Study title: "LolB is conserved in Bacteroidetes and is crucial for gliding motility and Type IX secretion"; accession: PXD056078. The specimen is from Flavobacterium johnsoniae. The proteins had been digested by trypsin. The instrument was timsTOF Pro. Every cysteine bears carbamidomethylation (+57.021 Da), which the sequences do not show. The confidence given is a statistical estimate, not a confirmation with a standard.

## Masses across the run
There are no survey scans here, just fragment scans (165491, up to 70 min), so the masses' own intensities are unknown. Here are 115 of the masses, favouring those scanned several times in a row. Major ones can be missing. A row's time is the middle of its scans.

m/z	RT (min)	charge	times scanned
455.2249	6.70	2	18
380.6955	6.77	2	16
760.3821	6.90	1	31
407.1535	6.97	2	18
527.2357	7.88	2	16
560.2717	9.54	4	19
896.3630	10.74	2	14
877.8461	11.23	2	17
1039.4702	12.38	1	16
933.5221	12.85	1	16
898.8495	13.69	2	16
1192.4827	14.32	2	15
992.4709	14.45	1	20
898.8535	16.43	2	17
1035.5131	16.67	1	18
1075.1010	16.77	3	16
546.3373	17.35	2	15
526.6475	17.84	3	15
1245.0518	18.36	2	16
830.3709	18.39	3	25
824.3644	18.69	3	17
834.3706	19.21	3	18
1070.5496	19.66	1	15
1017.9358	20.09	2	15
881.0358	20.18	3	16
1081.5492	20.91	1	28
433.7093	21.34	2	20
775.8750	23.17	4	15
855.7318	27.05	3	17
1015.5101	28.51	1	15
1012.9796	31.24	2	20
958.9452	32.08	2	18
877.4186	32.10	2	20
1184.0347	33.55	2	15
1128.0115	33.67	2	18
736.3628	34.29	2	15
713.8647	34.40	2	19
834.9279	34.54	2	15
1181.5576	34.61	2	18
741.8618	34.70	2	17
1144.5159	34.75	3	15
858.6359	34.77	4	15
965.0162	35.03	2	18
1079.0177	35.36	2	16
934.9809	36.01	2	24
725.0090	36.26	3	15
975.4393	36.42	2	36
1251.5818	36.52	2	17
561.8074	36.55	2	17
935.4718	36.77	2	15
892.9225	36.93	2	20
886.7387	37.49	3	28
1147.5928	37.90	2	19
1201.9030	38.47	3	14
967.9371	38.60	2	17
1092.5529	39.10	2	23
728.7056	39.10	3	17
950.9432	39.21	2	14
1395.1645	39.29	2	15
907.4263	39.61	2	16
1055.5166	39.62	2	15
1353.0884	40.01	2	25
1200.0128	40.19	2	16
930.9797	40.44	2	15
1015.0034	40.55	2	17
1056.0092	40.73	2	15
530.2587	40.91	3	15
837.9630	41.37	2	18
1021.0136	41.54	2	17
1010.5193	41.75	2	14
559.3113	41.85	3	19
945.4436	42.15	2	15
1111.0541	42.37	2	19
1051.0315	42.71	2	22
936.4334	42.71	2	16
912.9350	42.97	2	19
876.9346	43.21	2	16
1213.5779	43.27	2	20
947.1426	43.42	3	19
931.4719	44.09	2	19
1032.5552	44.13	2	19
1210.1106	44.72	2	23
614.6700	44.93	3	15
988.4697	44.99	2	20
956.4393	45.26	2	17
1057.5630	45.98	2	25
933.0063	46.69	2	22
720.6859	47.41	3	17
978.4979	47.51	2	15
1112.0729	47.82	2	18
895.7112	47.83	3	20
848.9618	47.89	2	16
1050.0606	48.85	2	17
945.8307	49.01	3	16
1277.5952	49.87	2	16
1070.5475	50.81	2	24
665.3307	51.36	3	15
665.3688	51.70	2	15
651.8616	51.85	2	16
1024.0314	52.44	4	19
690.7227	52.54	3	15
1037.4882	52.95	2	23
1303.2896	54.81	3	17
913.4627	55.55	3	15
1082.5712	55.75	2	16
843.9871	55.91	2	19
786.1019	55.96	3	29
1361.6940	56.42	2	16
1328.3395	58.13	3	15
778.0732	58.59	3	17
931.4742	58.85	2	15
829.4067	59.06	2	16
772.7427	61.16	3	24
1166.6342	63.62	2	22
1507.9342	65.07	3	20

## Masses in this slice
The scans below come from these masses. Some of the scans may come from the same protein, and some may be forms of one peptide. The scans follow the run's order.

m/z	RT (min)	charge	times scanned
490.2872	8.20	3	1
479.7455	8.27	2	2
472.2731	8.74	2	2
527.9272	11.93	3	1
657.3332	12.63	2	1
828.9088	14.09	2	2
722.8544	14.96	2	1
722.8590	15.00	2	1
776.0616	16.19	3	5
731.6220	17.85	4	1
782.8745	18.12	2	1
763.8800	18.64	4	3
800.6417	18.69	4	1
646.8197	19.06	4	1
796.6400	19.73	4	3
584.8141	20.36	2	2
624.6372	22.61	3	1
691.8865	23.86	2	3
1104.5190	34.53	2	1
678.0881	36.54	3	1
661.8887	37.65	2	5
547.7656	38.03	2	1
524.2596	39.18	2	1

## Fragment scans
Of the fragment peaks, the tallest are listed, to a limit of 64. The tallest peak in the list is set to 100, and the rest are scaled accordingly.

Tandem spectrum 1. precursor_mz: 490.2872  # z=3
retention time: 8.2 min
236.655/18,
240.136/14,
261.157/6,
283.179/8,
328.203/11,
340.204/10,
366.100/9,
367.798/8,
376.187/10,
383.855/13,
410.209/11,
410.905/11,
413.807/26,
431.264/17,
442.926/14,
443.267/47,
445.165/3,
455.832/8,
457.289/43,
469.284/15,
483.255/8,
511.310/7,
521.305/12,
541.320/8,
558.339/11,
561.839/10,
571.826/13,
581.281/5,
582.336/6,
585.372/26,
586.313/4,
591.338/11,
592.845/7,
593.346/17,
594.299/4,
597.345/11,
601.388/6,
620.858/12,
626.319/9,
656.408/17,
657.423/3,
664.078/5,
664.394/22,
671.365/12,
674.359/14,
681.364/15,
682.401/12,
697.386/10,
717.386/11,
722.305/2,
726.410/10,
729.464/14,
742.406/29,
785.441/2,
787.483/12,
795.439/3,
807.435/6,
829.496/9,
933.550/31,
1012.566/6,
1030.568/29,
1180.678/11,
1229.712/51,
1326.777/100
Sequences that fit:
  AAPAKTTTAAKPAAAK [30%]
  something else [70%]
Fragment assignments: y6 at 585.372, y7 at 656.408, y13 at 1229.712, y14 at 1326.777, y14^3+ at 442.926, b3 at 240.136, b8 at 742.406, b11 at 1012.566, b13 at 1180.678, b9-H2O at 795.439, b13-NH3^2+ at 582.336

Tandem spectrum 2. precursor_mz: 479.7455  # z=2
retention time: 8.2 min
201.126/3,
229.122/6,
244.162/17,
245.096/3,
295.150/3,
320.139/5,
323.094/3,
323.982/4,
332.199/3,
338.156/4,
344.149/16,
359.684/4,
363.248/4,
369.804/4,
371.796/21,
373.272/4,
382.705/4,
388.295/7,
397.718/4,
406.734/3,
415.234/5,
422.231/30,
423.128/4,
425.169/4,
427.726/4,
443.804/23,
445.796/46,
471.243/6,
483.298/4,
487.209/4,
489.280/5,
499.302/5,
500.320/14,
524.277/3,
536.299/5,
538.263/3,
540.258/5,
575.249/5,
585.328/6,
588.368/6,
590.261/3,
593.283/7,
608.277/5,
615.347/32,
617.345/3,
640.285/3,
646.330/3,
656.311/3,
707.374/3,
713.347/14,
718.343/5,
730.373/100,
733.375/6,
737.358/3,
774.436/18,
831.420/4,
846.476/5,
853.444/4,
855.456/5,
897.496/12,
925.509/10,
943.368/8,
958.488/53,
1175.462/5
Sequences that fit:
  DLDDQKPK [98%]
Fragment assignments: y2 at 244.162, y4 at 500.320, y5 at 615.347, y6 at 730.373, y7^2+ at 422.231, b2 at 229.122, b3 at 344.149, y4-NH3 at 483.298, y6-NH3 at 713.347, a2 at 201.126, p at 958.488

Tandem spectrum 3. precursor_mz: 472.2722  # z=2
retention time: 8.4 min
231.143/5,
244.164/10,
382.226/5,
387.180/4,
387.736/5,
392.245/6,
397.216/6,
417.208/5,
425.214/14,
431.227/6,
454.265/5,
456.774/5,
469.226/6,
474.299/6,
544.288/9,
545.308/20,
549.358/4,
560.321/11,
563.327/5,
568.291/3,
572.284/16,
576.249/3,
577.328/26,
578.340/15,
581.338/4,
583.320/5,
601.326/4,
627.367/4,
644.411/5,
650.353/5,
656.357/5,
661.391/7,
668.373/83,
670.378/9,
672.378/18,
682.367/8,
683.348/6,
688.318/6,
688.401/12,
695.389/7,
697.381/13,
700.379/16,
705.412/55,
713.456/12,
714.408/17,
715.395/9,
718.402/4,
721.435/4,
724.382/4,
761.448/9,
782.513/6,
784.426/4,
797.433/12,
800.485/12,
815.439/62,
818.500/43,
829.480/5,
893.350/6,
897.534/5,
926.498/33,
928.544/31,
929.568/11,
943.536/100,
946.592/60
Sequences that fit:
  KFSTVHPK [99%]
Fragment assignments: y2 at 244.164, y5 at 581.338, y6 at 668.373, y7 at 815.439, b5 at 563.327, b6 at 700.379, b7 at 797.433, y6-H2O at 650.353, b5-H2O at 545.308, b6-H2O at 682.367, b6-NH3 at 683.348, p at 943.536, STVH internal at 425.214

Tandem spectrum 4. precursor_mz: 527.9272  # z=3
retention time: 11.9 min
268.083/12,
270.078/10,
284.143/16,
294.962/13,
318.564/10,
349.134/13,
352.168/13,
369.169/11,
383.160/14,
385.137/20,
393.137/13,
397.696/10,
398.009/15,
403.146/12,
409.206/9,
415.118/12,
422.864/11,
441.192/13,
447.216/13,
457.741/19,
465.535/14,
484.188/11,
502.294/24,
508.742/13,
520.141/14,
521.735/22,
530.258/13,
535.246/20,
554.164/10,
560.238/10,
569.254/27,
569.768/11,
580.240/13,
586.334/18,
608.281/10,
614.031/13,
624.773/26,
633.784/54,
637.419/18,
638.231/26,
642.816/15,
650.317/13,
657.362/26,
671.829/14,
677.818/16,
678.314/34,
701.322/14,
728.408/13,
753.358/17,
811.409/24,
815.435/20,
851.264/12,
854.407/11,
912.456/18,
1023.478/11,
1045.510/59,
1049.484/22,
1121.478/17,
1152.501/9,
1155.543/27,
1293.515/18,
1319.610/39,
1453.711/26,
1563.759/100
Sequences that fit:
  QVAQNETDGHNALGK [90%]
Fragment assignments: y5 at 502.294, y8 at 811.409, y9 at 912.456, y11 at 1155.543, y13^2+ at 677.818, y14 at 1453.711, y8-NH3^2+ at 397.696, y10-H2O at 1023.478, y11-NH3^2+ at 569.768, y12-NH3^2+ at 633.784, b7-H2O at 753.358, b12-NH3^2+ at 624.773, ETDG internal at 403.146

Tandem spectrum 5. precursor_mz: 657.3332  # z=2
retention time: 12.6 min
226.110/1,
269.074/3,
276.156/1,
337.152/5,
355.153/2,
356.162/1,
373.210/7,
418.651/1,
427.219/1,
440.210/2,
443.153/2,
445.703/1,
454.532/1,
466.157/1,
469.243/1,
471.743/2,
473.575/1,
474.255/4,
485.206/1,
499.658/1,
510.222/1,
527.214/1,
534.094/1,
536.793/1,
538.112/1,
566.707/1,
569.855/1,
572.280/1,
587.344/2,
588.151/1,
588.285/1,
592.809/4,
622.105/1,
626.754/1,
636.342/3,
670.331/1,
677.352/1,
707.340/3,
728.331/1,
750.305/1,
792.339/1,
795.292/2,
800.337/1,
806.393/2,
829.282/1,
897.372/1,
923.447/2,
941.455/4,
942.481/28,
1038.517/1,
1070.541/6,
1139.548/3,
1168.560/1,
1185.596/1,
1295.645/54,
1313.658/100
Sequences that fit:
  ENKPEEITPEK [99%]
Fragment assignments: y2 at 276.156, y3 at 373.210, y4 at 474.255, y5 at 587.344, y8 at 942.481, y8^2+ at 471.743, y10^2+ at 592.809, b4 at 469.243, b8 at 941.455, b9 at 1038.517, b8-H2O at 923.447, p at 1313.658

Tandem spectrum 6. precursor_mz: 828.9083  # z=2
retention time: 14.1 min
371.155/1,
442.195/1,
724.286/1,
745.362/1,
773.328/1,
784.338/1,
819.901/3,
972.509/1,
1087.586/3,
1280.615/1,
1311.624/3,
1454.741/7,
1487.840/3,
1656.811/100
Sequences that fit:
  DSPAAENVKPAAEETK [90%]
Fragment assignments: y7 at 745.362, y14 at 1454.741, b4 at 371.155, b5 at 442.195, b8 at 784.338, b13 at 1280.615, p-H2O^2+ at 819.901, p at 1656.811

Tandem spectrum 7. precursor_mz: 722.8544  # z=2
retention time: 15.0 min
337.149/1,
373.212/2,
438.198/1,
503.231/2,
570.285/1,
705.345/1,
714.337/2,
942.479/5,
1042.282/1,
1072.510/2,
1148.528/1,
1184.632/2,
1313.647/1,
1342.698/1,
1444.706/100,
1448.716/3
Compared with scan 5, the neutral mass is about 131.04 Da heavier. Recurring here: scan 5's y3 and y8. Moved by the same mass: that scan's b8 to 1072.510 (b9 here).
Sequences that fit:
  MENKPEEITPEK [90%]
Fragment assignments: y3 at 373.212, y8 at 942.479, y10 at 1184.632, y11 at 1313.647, b4 at 503.231, b9 at 1072.510, p-NH3^2+ at 714.337, p at 1444.706

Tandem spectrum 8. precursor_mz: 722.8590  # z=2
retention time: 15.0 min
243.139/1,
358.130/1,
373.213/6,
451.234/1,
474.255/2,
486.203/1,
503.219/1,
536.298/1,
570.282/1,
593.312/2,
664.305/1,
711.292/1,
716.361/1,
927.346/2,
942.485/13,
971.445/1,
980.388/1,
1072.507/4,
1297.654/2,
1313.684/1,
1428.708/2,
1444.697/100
The same precursor as scan 7 and at about the same time. Shared peaks include scan 7's b4, b9, y3 and y8.
Sequences that fit:
  MENKPEEITPEK [90%]
Fragment assignments: y3 at 373.213, y4 at 474.255, y8 at 942.485, y11 at 1313.684, b4 at 503.219, b8 at 971.445, b9 at 1072.507, b4-NH3 at 486.203

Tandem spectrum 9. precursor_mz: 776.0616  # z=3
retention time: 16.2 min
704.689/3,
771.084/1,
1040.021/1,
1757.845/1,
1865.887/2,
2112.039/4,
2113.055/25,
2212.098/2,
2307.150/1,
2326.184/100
Sequences that fit:
  ITPEKTDSPAAENVKPAAEETK [60%]
  something else [40%]
Fragment assignments: y17 at 1757.845, y20 at 2112.039, y20^3+ at 704.689, b20^2+ at 1040.021, p at 2326.184

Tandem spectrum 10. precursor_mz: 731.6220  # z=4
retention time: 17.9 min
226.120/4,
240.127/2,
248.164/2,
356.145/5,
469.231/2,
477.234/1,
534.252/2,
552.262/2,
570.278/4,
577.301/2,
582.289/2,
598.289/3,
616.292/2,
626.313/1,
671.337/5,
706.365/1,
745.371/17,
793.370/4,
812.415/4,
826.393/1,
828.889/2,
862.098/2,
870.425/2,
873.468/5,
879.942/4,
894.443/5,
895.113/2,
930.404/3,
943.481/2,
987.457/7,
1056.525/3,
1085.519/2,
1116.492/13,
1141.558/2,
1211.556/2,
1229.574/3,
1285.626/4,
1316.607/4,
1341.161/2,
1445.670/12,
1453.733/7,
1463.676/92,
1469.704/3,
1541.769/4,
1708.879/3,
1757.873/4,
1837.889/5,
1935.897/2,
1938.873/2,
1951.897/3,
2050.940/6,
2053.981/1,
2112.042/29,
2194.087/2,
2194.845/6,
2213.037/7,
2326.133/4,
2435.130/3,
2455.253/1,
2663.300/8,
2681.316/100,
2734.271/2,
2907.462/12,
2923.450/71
Sequences that fit:
  NKPEEITPEKTDSPAAENVKPAAEETK [99%]
Fragment assignments: y2 at 248.164, y7 at 745.371, y8 at 873.468, y15 at 1541.769, y17 at 1757.873, y18^2+ at 943.481, y20 at 2112.042, y20^2+ at 1056.525, y22 at 2326.133, y23 at 2455.253, y24^3+ at 862.098, y25 at 2681.316, y25^2+ at 1341.161, y25^3+ at 894.443, b5 at 598.289, b7 at 812.415, b13 at 1469.704, b16^3+ at 570.278, b17 at 1837.889, b18 at 1951.897, y17-H2O^2+ at 870.425, y25-H2O at 2663.300, b2-NH3 at 226.120, p at 2923.450, PEE internal at 356.145, PEEI internal at 469.231, PAAENV internal at 582.289

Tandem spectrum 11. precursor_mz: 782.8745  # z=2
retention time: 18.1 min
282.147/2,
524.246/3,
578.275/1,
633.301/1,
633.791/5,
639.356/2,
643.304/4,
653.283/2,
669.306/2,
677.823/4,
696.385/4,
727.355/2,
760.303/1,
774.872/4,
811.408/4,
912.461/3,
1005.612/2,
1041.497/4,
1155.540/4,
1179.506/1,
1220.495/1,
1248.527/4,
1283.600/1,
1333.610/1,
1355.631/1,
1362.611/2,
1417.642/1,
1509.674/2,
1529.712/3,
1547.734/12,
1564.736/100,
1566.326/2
Compared with scan 4, this peptide measures about 17.03 Da lighter. Recurring here: that scan's y8, y9, y11 and y13^2+.
Sequences that fit:
  (pyro)-QVAQNETDGHNALGK [99%]
Fragment assignments: y6 at 639.356, y7 at 696.385, y8 at 811.408, y9 at 912.461, y10 at 1041.497, y11 at 1155.540, y11^2+ at 578.275, y12 at 1283.600, y13^2+ at 677.823, y14^2+ at 727.355, b3 at 282.147, b5 at 524.246, b6 at 653.283, b12 at 1248.527, y12-H2O^2+ at 633.301, y12-NH3^2+ at 633.791, y13-NH3^2+ at 669.306, p at 1564.736

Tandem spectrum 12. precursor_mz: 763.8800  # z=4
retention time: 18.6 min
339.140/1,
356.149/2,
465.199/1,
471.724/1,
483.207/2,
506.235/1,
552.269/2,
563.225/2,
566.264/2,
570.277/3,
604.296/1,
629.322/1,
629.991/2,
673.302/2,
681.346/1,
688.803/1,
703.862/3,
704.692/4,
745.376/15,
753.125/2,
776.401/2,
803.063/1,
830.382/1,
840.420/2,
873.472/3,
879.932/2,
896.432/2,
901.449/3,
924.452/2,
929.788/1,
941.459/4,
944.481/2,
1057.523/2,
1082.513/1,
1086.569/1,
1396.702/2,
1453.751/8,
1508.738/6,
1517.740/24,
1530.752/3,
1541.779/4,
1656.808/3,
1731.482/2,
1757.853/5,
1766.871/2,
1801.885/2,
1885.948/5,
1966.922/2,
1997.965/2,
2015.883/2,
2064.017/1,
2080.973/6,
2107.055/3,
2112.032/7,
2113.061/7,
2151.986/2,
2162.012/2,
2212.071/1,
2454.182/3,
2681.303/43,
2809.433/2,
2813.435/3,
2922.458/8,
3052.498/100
Against scan 10, the neutral mass is about 129.03 Da heavier. Shared peaks include that scan's y7, y8, y15, y17, y20 and y25. Moved by the same mass: scan 10's b7 to 941.459 (b8 here), b17 to 1966.922 (b18 here), b18 to 2080.973 (b19 here).
Sequences that fit:
  ENKPEEITPEKTDSPAAENVKPAAEETK [90%]
Fragment assignments: y7 at 745.376, y8 at 873.472, y10 at 1086.569, y15 at 1541.779, y16 at 1656.808, y17 at 1757.853, y18 at 1885.948, y18^3+ at 629.322, y20 at 2112.032, y20^3+ at 704.692, y25 at 2681.303, y26 at 2809.433, b7 at 840.420, b8 at 941.459, b12 at 1396.702, b16 at 1766.871, b18 at 1966.922, b19 at 2080.973, y19-NH3 at 1997.965, b20-H2O at 2162.012, p at 3052.498, PEEIT internal at 570.277

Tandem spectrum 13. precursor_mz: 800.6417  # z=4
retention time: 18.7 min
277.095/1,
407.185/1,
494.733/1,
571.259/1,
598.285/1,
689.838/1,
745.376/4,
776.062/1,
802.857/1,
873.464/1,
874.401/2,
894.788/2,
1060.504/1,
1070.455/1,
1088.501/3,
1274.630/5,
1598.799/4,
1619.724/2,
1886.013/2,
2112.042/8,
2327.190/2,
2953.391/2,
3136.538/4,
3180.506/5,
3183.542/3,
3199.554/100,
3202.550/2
Compared with scan 12, this peptide measures about 147.05 Da heavier. Shared peaks include scan 12's y7, y8 and y20. Moved by the same mass: that scan's b8 to 1088.501 (b9 here).
Sequences that fit:
  M(ox)ENKPEEITPEKTDSPAAENVKPAAEETK [60%]
  something else [40%]
Fragment assignments: y7 at 745.376, y8 at 873.464, y20 at 2112.042, y22^3+ at 776.062, b9 at 1088.501

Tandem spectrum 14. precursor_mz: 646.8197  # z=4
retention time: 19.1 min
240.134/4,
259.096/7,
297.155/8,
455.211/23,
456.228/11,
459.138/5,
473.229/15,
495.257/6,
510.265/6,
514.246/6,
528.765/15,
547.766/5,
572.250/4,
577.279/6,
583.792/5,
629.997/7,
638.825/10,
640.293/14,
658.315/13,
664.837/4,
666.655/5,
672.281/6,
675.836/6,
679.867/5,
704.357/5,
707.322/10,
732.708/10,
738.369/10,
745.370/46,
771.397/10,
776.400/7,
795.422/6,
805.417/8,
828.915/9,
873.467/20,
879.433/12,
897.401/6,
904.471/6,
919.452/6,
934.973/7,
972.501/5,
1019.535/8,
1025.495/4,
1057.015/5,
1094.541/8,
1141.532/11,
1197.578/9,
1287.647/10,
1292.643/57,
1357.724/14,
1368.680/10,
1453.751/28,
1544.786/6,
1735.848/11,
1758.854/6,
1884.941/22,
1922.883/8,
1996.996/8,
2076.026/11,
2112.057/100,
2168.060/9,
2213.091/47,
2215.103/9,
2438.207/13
Compared with scan 10, this peptide measures about 339.21 Da lighter. The peaks in common include scan 10's y7, y8 and y20.
Sequences that fit:
  EEITPEKTDSPAAENVKPAAEETK [90%]
Fragment assignments: y5 at 577.279, y7 at 745.370, y8 at 873.467, y15^2+ at 771.397, y16^2+ at 828.915, y17^2+ at 879.433, y20 at 2112.057, y21 at 2213.091, y21^3+ at 738.369, b2 at 259.096, b4 at 473.229, y18-NH3^2+ at 934.973, y19-H2O at 1996.996, y23-NH3 at 2438.207, b4-H2O at 455.211, b8-NH3^2+ at 456.228, b9-H2O at 1025.495, p^2+ at 1292.643, PAA internal at 240.134

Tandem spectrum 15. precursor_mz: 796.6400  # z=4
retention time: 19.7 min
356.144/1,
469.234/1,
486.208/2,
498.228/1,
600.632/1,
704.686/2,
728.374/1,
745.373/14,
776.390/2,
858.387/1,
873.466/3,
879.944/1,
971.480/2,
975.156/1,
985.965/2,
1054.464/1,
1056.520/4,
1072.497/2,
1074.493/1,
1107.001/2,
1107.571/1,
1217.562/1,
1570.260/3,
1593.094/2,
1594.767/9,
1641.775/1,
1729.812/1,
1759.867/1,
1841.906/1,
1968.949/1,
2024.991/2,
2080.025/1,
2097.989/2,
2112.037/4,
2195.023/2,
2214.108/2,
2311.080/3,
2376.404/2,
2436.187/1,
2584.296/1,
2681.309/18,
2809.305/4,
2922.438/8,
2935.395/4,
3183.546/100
Compared with scan 12, this peptide measures about 131.04 Da heavier. Recurring here: scan 12's y7, y8, y20, y20^3+ and y25. Shifted by that mass: scan 12's b8 to 1072.497 (b9 here), b18 to 2097.989 (b19 here).
Sequences that fit:
  MENKPEEITPEKTDSPAAENVKPAAEETK [90%]
Fragment assignments: y7 at 745.373, y8 at 873.466, y20 at 2112.037, y20^2+ at 1056.520, y20^3+ at 704.686, y24 at 2584.296, y25 at 2681.309, y27^3+ at 975.156, b9 at 1072.497, b15 at 1729.812, b18 at 1968.949, b19 at 2097.989, b21 at 2311.080, b4-NH3 at 486.208, p at 3183.546, PEE internal at 356.144

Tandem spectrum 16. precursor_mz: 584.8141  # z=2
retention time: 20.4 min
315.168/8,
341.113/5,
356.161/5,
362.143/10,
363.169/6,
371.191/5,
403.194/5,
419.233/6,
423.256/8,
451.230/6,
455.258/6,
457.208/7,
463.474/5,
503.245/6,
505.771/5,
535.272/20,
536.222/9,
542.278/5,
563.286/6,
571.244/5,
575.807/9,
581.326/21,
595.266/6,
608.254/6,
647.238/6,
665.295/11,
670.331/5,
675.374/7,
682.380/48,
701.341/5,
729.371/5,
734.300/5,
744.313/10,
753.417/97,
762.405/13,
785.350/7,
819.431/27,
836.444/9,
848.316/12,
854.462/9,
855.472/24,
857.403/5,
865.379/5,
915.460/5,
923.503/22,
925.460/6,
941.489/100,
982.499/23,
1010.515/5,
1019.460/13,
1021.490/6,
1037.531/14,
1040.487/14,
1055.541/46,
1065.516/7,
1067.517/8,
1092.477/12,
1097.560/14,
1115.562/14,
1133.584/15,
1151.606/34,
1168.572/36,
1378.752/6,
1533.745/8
Sequences that fit:
  LNSTATGTYIK [99%]
Fragment assignments: y3 at 423.256, y5 at 581.326, y6 at 682.380, y7 at 753.417, y8 at 854.462, y9 at 941.489, y10 at 1055.541, b3 at 315.168, y8-H2O at 836.444, y10-H2O at 1037.531, p-H2O^2+ at 575.807

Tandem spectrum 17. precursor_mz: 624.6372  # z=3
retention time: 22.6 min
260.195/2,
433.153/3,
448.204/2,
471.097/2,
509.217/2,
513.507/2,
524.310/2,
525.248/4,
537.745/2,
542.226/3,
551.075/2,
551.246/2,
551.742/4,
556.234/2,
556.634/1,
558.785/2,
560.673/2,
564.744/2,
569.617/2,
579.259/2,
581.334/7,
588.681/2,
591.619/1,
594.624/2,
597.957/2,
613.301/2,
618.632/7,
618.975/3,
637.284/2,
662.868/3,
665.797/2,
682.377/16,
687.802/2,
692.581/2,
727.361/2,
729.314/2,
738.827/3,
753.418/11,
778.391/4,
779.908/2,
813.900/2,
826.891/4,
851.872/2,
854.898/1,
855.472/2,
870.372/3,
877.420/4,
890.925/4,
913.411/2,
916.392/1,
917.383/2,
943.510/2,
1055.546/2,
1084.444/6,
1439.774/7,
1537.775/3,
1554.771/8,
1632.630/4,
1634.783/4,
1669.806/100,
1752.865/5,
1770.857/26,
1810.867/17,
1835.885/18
Against scan 16, this peptide measures about 703.28 Da heavier. The peaks in common include that scan's y5, y6, y7 and y10.
Sequences that fit:
  TTDDDRLNSTATGTYIK [99%]
Fragment assignments: y2 at 260.195, y4 at 524.310, y5 at 581.334, y6 at 682.377, y7 at 753.418, y10 at 1055.546, y12^2+ at 662.868, y13 at 1439.774, y14 at 1554.771, y15 at 1669.806, y16 at 1770.857, b4 at 433.153, y14-NH3 at 1537.775, y15-NH3^2+ at 826.891, y16-H2O at 1752.865, y16-NH3^2+ at 877.420, b8-H2O at 913.411, b10-H2O^2+ at 551.246, b10-NH3^2+ at 551.742, b12-H2O^2+ at 637.284, b13-H2O^2+ at 665.797, b16-NH3^2+ at 854.898, p-H2O^3+ at 618.632

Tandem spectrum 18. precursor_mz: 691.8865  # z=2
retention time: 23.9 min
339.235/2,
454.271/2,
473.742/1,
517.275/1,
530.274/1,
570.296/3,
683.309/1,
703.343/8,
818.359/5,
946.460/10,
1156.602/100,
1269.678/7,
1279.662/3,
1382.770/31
Sequences that fit: none found

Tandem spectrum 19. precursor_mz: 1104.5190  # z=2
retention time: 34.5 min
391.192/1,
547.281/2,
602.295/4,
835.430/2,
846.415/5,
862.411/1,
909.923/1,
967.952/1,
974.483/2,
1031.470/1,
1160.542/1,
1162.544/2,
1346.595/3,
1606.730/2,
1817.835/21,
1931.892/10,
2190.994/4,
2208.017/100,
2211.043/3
Sequences that fit:
  IYNPNPYWGEQPAMSANQK [90%]
Fragment assignments: y5 at 547.281, y8 at 846.415, y9 at 974.483, y11 at 1160.542, y12 at 1346.595, y14 at 1606.730, y16 at 1817.835, y17 at 1931.892, b3 at 391.192, b5 at 602.295, b7 at 862.411, b8-NH3 at 1031.470, p at 2208.017

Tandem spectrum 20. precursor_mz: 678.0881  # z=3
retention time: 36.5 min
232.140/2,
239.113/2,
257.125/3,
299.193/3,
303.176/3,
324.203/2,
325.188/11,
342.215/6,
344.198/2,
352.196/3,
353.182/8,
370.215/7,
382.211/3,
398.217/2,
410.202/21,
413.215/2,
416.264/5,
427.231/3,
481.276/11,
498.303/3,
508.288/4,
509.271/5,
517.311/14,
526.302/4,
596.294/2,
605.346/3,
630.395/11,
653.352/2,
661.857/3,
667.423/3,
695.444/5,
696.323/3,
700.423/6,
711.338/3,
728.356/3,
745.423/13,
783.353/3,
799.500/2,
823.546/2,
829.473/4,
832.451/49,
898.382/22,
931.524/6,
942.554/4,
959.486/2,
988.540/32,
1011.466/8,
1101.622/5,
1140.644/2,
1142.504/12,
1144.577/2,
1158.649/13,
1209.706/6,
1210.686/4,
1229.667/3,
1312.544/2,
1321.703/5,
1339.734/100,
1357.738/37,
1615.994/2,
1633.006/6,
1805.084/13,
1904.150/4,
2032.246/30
Sequences that fit:
  KVTAPVVKPAVIEPITEIK [90%]
Fragment assignments: y6 at 700.423, y7 at 829.473, y8 at 942.554, y11 at 1209.706, y11^2+ at 605.346, y15 at 1633.006, y17 at 1805.084, y18 at 1904.150, b7 at 695.444, b8 at 823.546, y15-NH3 at 1615.994, p at 2032.246
Likely interfering peptide: VIMIDSTDFEGK/2 at m/z 677.83, with y6 at 696.323, y7 at 783.353, y8 at 898.382, y9 at 1011.466, y10 at 1142.504

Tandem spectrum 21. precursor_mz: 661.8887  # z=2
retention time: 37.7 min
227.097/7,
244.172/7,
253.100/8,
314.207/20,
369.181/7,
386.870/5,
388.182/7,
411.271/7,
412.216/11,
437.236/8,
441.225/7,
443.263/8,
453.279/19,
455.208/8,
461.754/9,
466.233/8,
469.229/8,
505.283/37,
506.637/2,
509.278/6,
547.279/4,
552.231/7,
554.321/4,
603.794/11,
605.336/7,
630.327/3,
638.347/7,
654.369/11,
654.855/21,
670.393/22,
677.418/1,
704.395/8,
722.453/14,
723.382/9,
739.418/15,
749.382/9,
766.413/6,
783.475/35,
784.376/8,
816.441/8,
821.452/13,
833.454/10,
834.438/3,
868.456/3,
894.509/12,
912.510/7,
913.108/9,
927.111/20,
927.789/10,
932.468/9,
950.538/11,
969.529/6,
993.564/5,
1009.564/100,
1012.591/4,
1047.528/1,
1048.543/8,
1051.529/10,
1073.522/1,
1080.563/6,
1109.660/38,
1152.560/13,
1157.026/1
Sequences that fit:
  TIVPEIINQAPK [90%]
Fragment assignments: y4 at 443.263, y6 at 670.393, y7 at 783.475, y8 at 912.510, y9 at 1009.564, y9^2+ at 505.283, b3 at 314.207, y8-H2O at 894.509

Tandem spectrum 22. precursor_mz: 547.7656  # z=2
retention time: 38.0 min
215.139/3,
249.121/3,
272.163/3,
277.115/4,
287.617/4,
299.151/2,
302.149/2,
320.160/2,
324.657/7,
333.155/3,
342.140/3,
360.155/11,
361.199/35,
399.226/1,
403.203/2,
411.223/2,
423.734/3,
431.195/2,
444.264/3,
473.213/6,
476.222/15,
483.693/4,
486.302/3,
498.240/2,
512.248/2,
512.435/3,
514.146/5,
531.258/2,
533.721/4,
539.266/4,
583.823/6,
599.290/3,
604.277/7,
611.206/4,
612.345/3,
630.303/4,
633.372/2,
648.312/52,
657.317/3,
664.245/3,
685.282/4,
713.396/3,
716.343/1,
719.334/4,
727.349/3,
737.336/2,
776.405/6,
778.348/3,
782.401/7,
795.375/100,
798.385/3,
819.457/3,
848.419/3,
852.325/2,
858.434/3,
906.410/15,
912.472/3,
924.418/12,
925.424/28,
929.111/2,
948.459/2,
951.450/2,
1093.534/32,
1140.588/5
Sequences that fit:
  GIEFTADWR [99%]
Fragment assignments: y2 at 361.199, y3 at 476.222, y5 at 648.312, y5^2+ at 324.657, y6 at 795.375, y7 at 924.418, y5-H2O at 630.303, y6-NH3 at 778.348, y7-H2O at 906.410, a3 at 272.163, FT internal at 249.121, EF internal at 277.115, FTA-H2O internal at 302.149, FTA internal at 320.160

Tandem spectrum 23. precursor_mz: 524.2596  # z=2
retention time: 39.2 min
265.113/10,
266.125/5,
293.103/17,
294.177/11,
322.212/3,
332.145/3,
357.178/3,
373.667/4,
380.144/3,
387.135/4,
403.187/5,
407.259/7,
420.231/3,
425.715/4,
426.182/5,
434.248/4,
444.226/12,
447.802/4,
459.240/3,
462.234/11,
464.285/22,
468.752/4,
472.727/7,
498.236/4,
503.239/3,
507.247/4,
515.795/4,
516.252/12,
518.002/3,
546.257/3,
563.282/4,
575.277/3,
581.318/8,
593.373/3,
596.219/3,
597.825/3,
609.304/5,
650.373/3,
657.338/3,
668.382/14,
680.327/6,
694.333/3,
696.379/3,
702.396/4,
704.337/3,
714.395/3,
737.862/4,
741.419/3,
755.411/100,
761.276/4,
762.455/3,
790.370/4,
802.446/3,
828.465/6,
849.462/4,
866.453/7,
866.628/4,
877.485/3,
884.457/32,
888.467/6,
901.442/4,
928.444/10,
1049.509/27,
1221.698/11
Sequences that fit:
  YESGFGLFK [99%]
Fragment assignments: y2 at 294.177, y3 at 407.259, y4 at 464.285, y6 at 668.382, y7 at 755.411, y8 at 884.457, b3 at 380.144, y8-H2O at 866.453, a2 at 265.113

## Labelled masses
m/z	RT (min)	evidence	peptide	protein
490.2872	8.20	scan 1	AAPAKTTTAAKPAAAK (only a guess)	Uncharacterized protein (A0A1M5ILU5), if the peptide is right
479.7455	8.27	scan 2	DLDDQKPK	Outer membrane protein beta-barrel domain-containing protein (A5FGZ4)
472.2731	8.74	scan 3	KFSTVHPK	Amino acid permease-associated region (A5FI07)
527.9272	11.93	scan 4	QVAQNETDGHNALGK	Amino acid permease-associated region (A5FI07)
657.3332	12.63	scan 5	ENKPEEITPEK	Uncharacterized protein (A0A1M5ILU5)
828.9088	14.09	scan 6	DSPAAENVKPAAEETK	Uncharacterized protein (A0A1M5ILU5)
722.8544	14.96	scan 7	MENKPEEITPEK	Uncharacterized protein (A0A1M5ILU5)
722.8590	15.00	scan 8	MENKPEEITPEK	Uncharacterized protein (A0A1M5ILU5)
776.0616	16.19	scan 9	ITPEKTDSPAAENVKPAAEETK (uncertain)	Uncharacterized protein (A0A1M5ILU5), if the peptide is right
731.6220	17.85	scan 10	NKPEEITPEKTDSPAAENVKPAAEETK	Uncharacterized protein (A0A1M5ILU5)
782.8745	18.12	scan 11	(pyro)-QVAQNETDGHNALGK	Amino acid permease-associated region (A5FI07)
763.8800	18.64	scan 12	ENKPEEITPEKTDSPAAENVKPAAEETK	Uncharacterized protein (A0A1M5ILU5)
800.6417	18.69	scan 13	M(ox)ENKPEEITPEKTDSPAAENVKPAAEETK (uncertain)	Uncharacterized protein (A0A1M5ILU5), if the peptide is right
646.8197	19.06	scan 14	EEITPEKTDSPAAENVKPAAEETK	Uncharacterized protein (A0A1M5ILU5)
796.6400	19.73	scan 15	MENKPEEITPEKTDSPAAENVKPAAEETK	Uncharacterized protein (A0A1M5ILU5)
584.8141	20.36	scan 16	LNSTATGTYIK	Outer membrane protein beta-barrel domain-containing protein (A5FGZ4)
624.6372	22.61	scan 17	TTDDDRLNSTATGTYIK	Outer membrane protein beta-barrel domain-containing protein (A5FGZ4)
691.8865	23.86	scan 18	unlabelled	-
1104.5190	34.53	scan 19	IYNPNPYWGEQPAMSANQK	Outer membrane protein beta-barrel domain-containing protein (A5FGZ4)
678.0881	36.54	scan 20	KVTAPVVKPAVIEPITEIK	Uncharacterized protein (A0A1M5ILU5)
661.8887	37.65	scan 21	TIVPEIINQAPK	Outer membrane protein beta-barrel domain-containing protein (A5FGZ4)
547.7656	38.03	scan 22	GIEFTADWR	Outer membrane protein beta-barrel domain-containing protein (A5FGZ4)
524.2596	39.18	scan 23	YESGFGLFK	Amino acid permease-associated region (A5FI07)

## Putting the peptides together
- Scans 2, 16, 17, 19, 21 and 22: 6 peptides of Outer membrane protein beta-barrel domain-containing protein (Fjoh_2498, A5FGZ4). These scans cover residues 34-41, 87-95, 112-128, 166-184 and 262-273 of its 274 residues.
- Scans 3, 4, 11 and 23: 3 peptides of Amino acid permease-associated region (Fjoh_2130, A5FI07). These scans cover residues 18-32, 386-393 and 559-567 of its 643 residues.
- Scans 5, 6, 7, 8, 10, 12, 14, 15 and 20: 8 peptides of Uncharacterized protein (SAMN05444388_102164, A0A1M5ILU5). These scans cover residues 1-29 and 90-108 of its 206 residues. Scans 1, 9 and 13 may belong here too.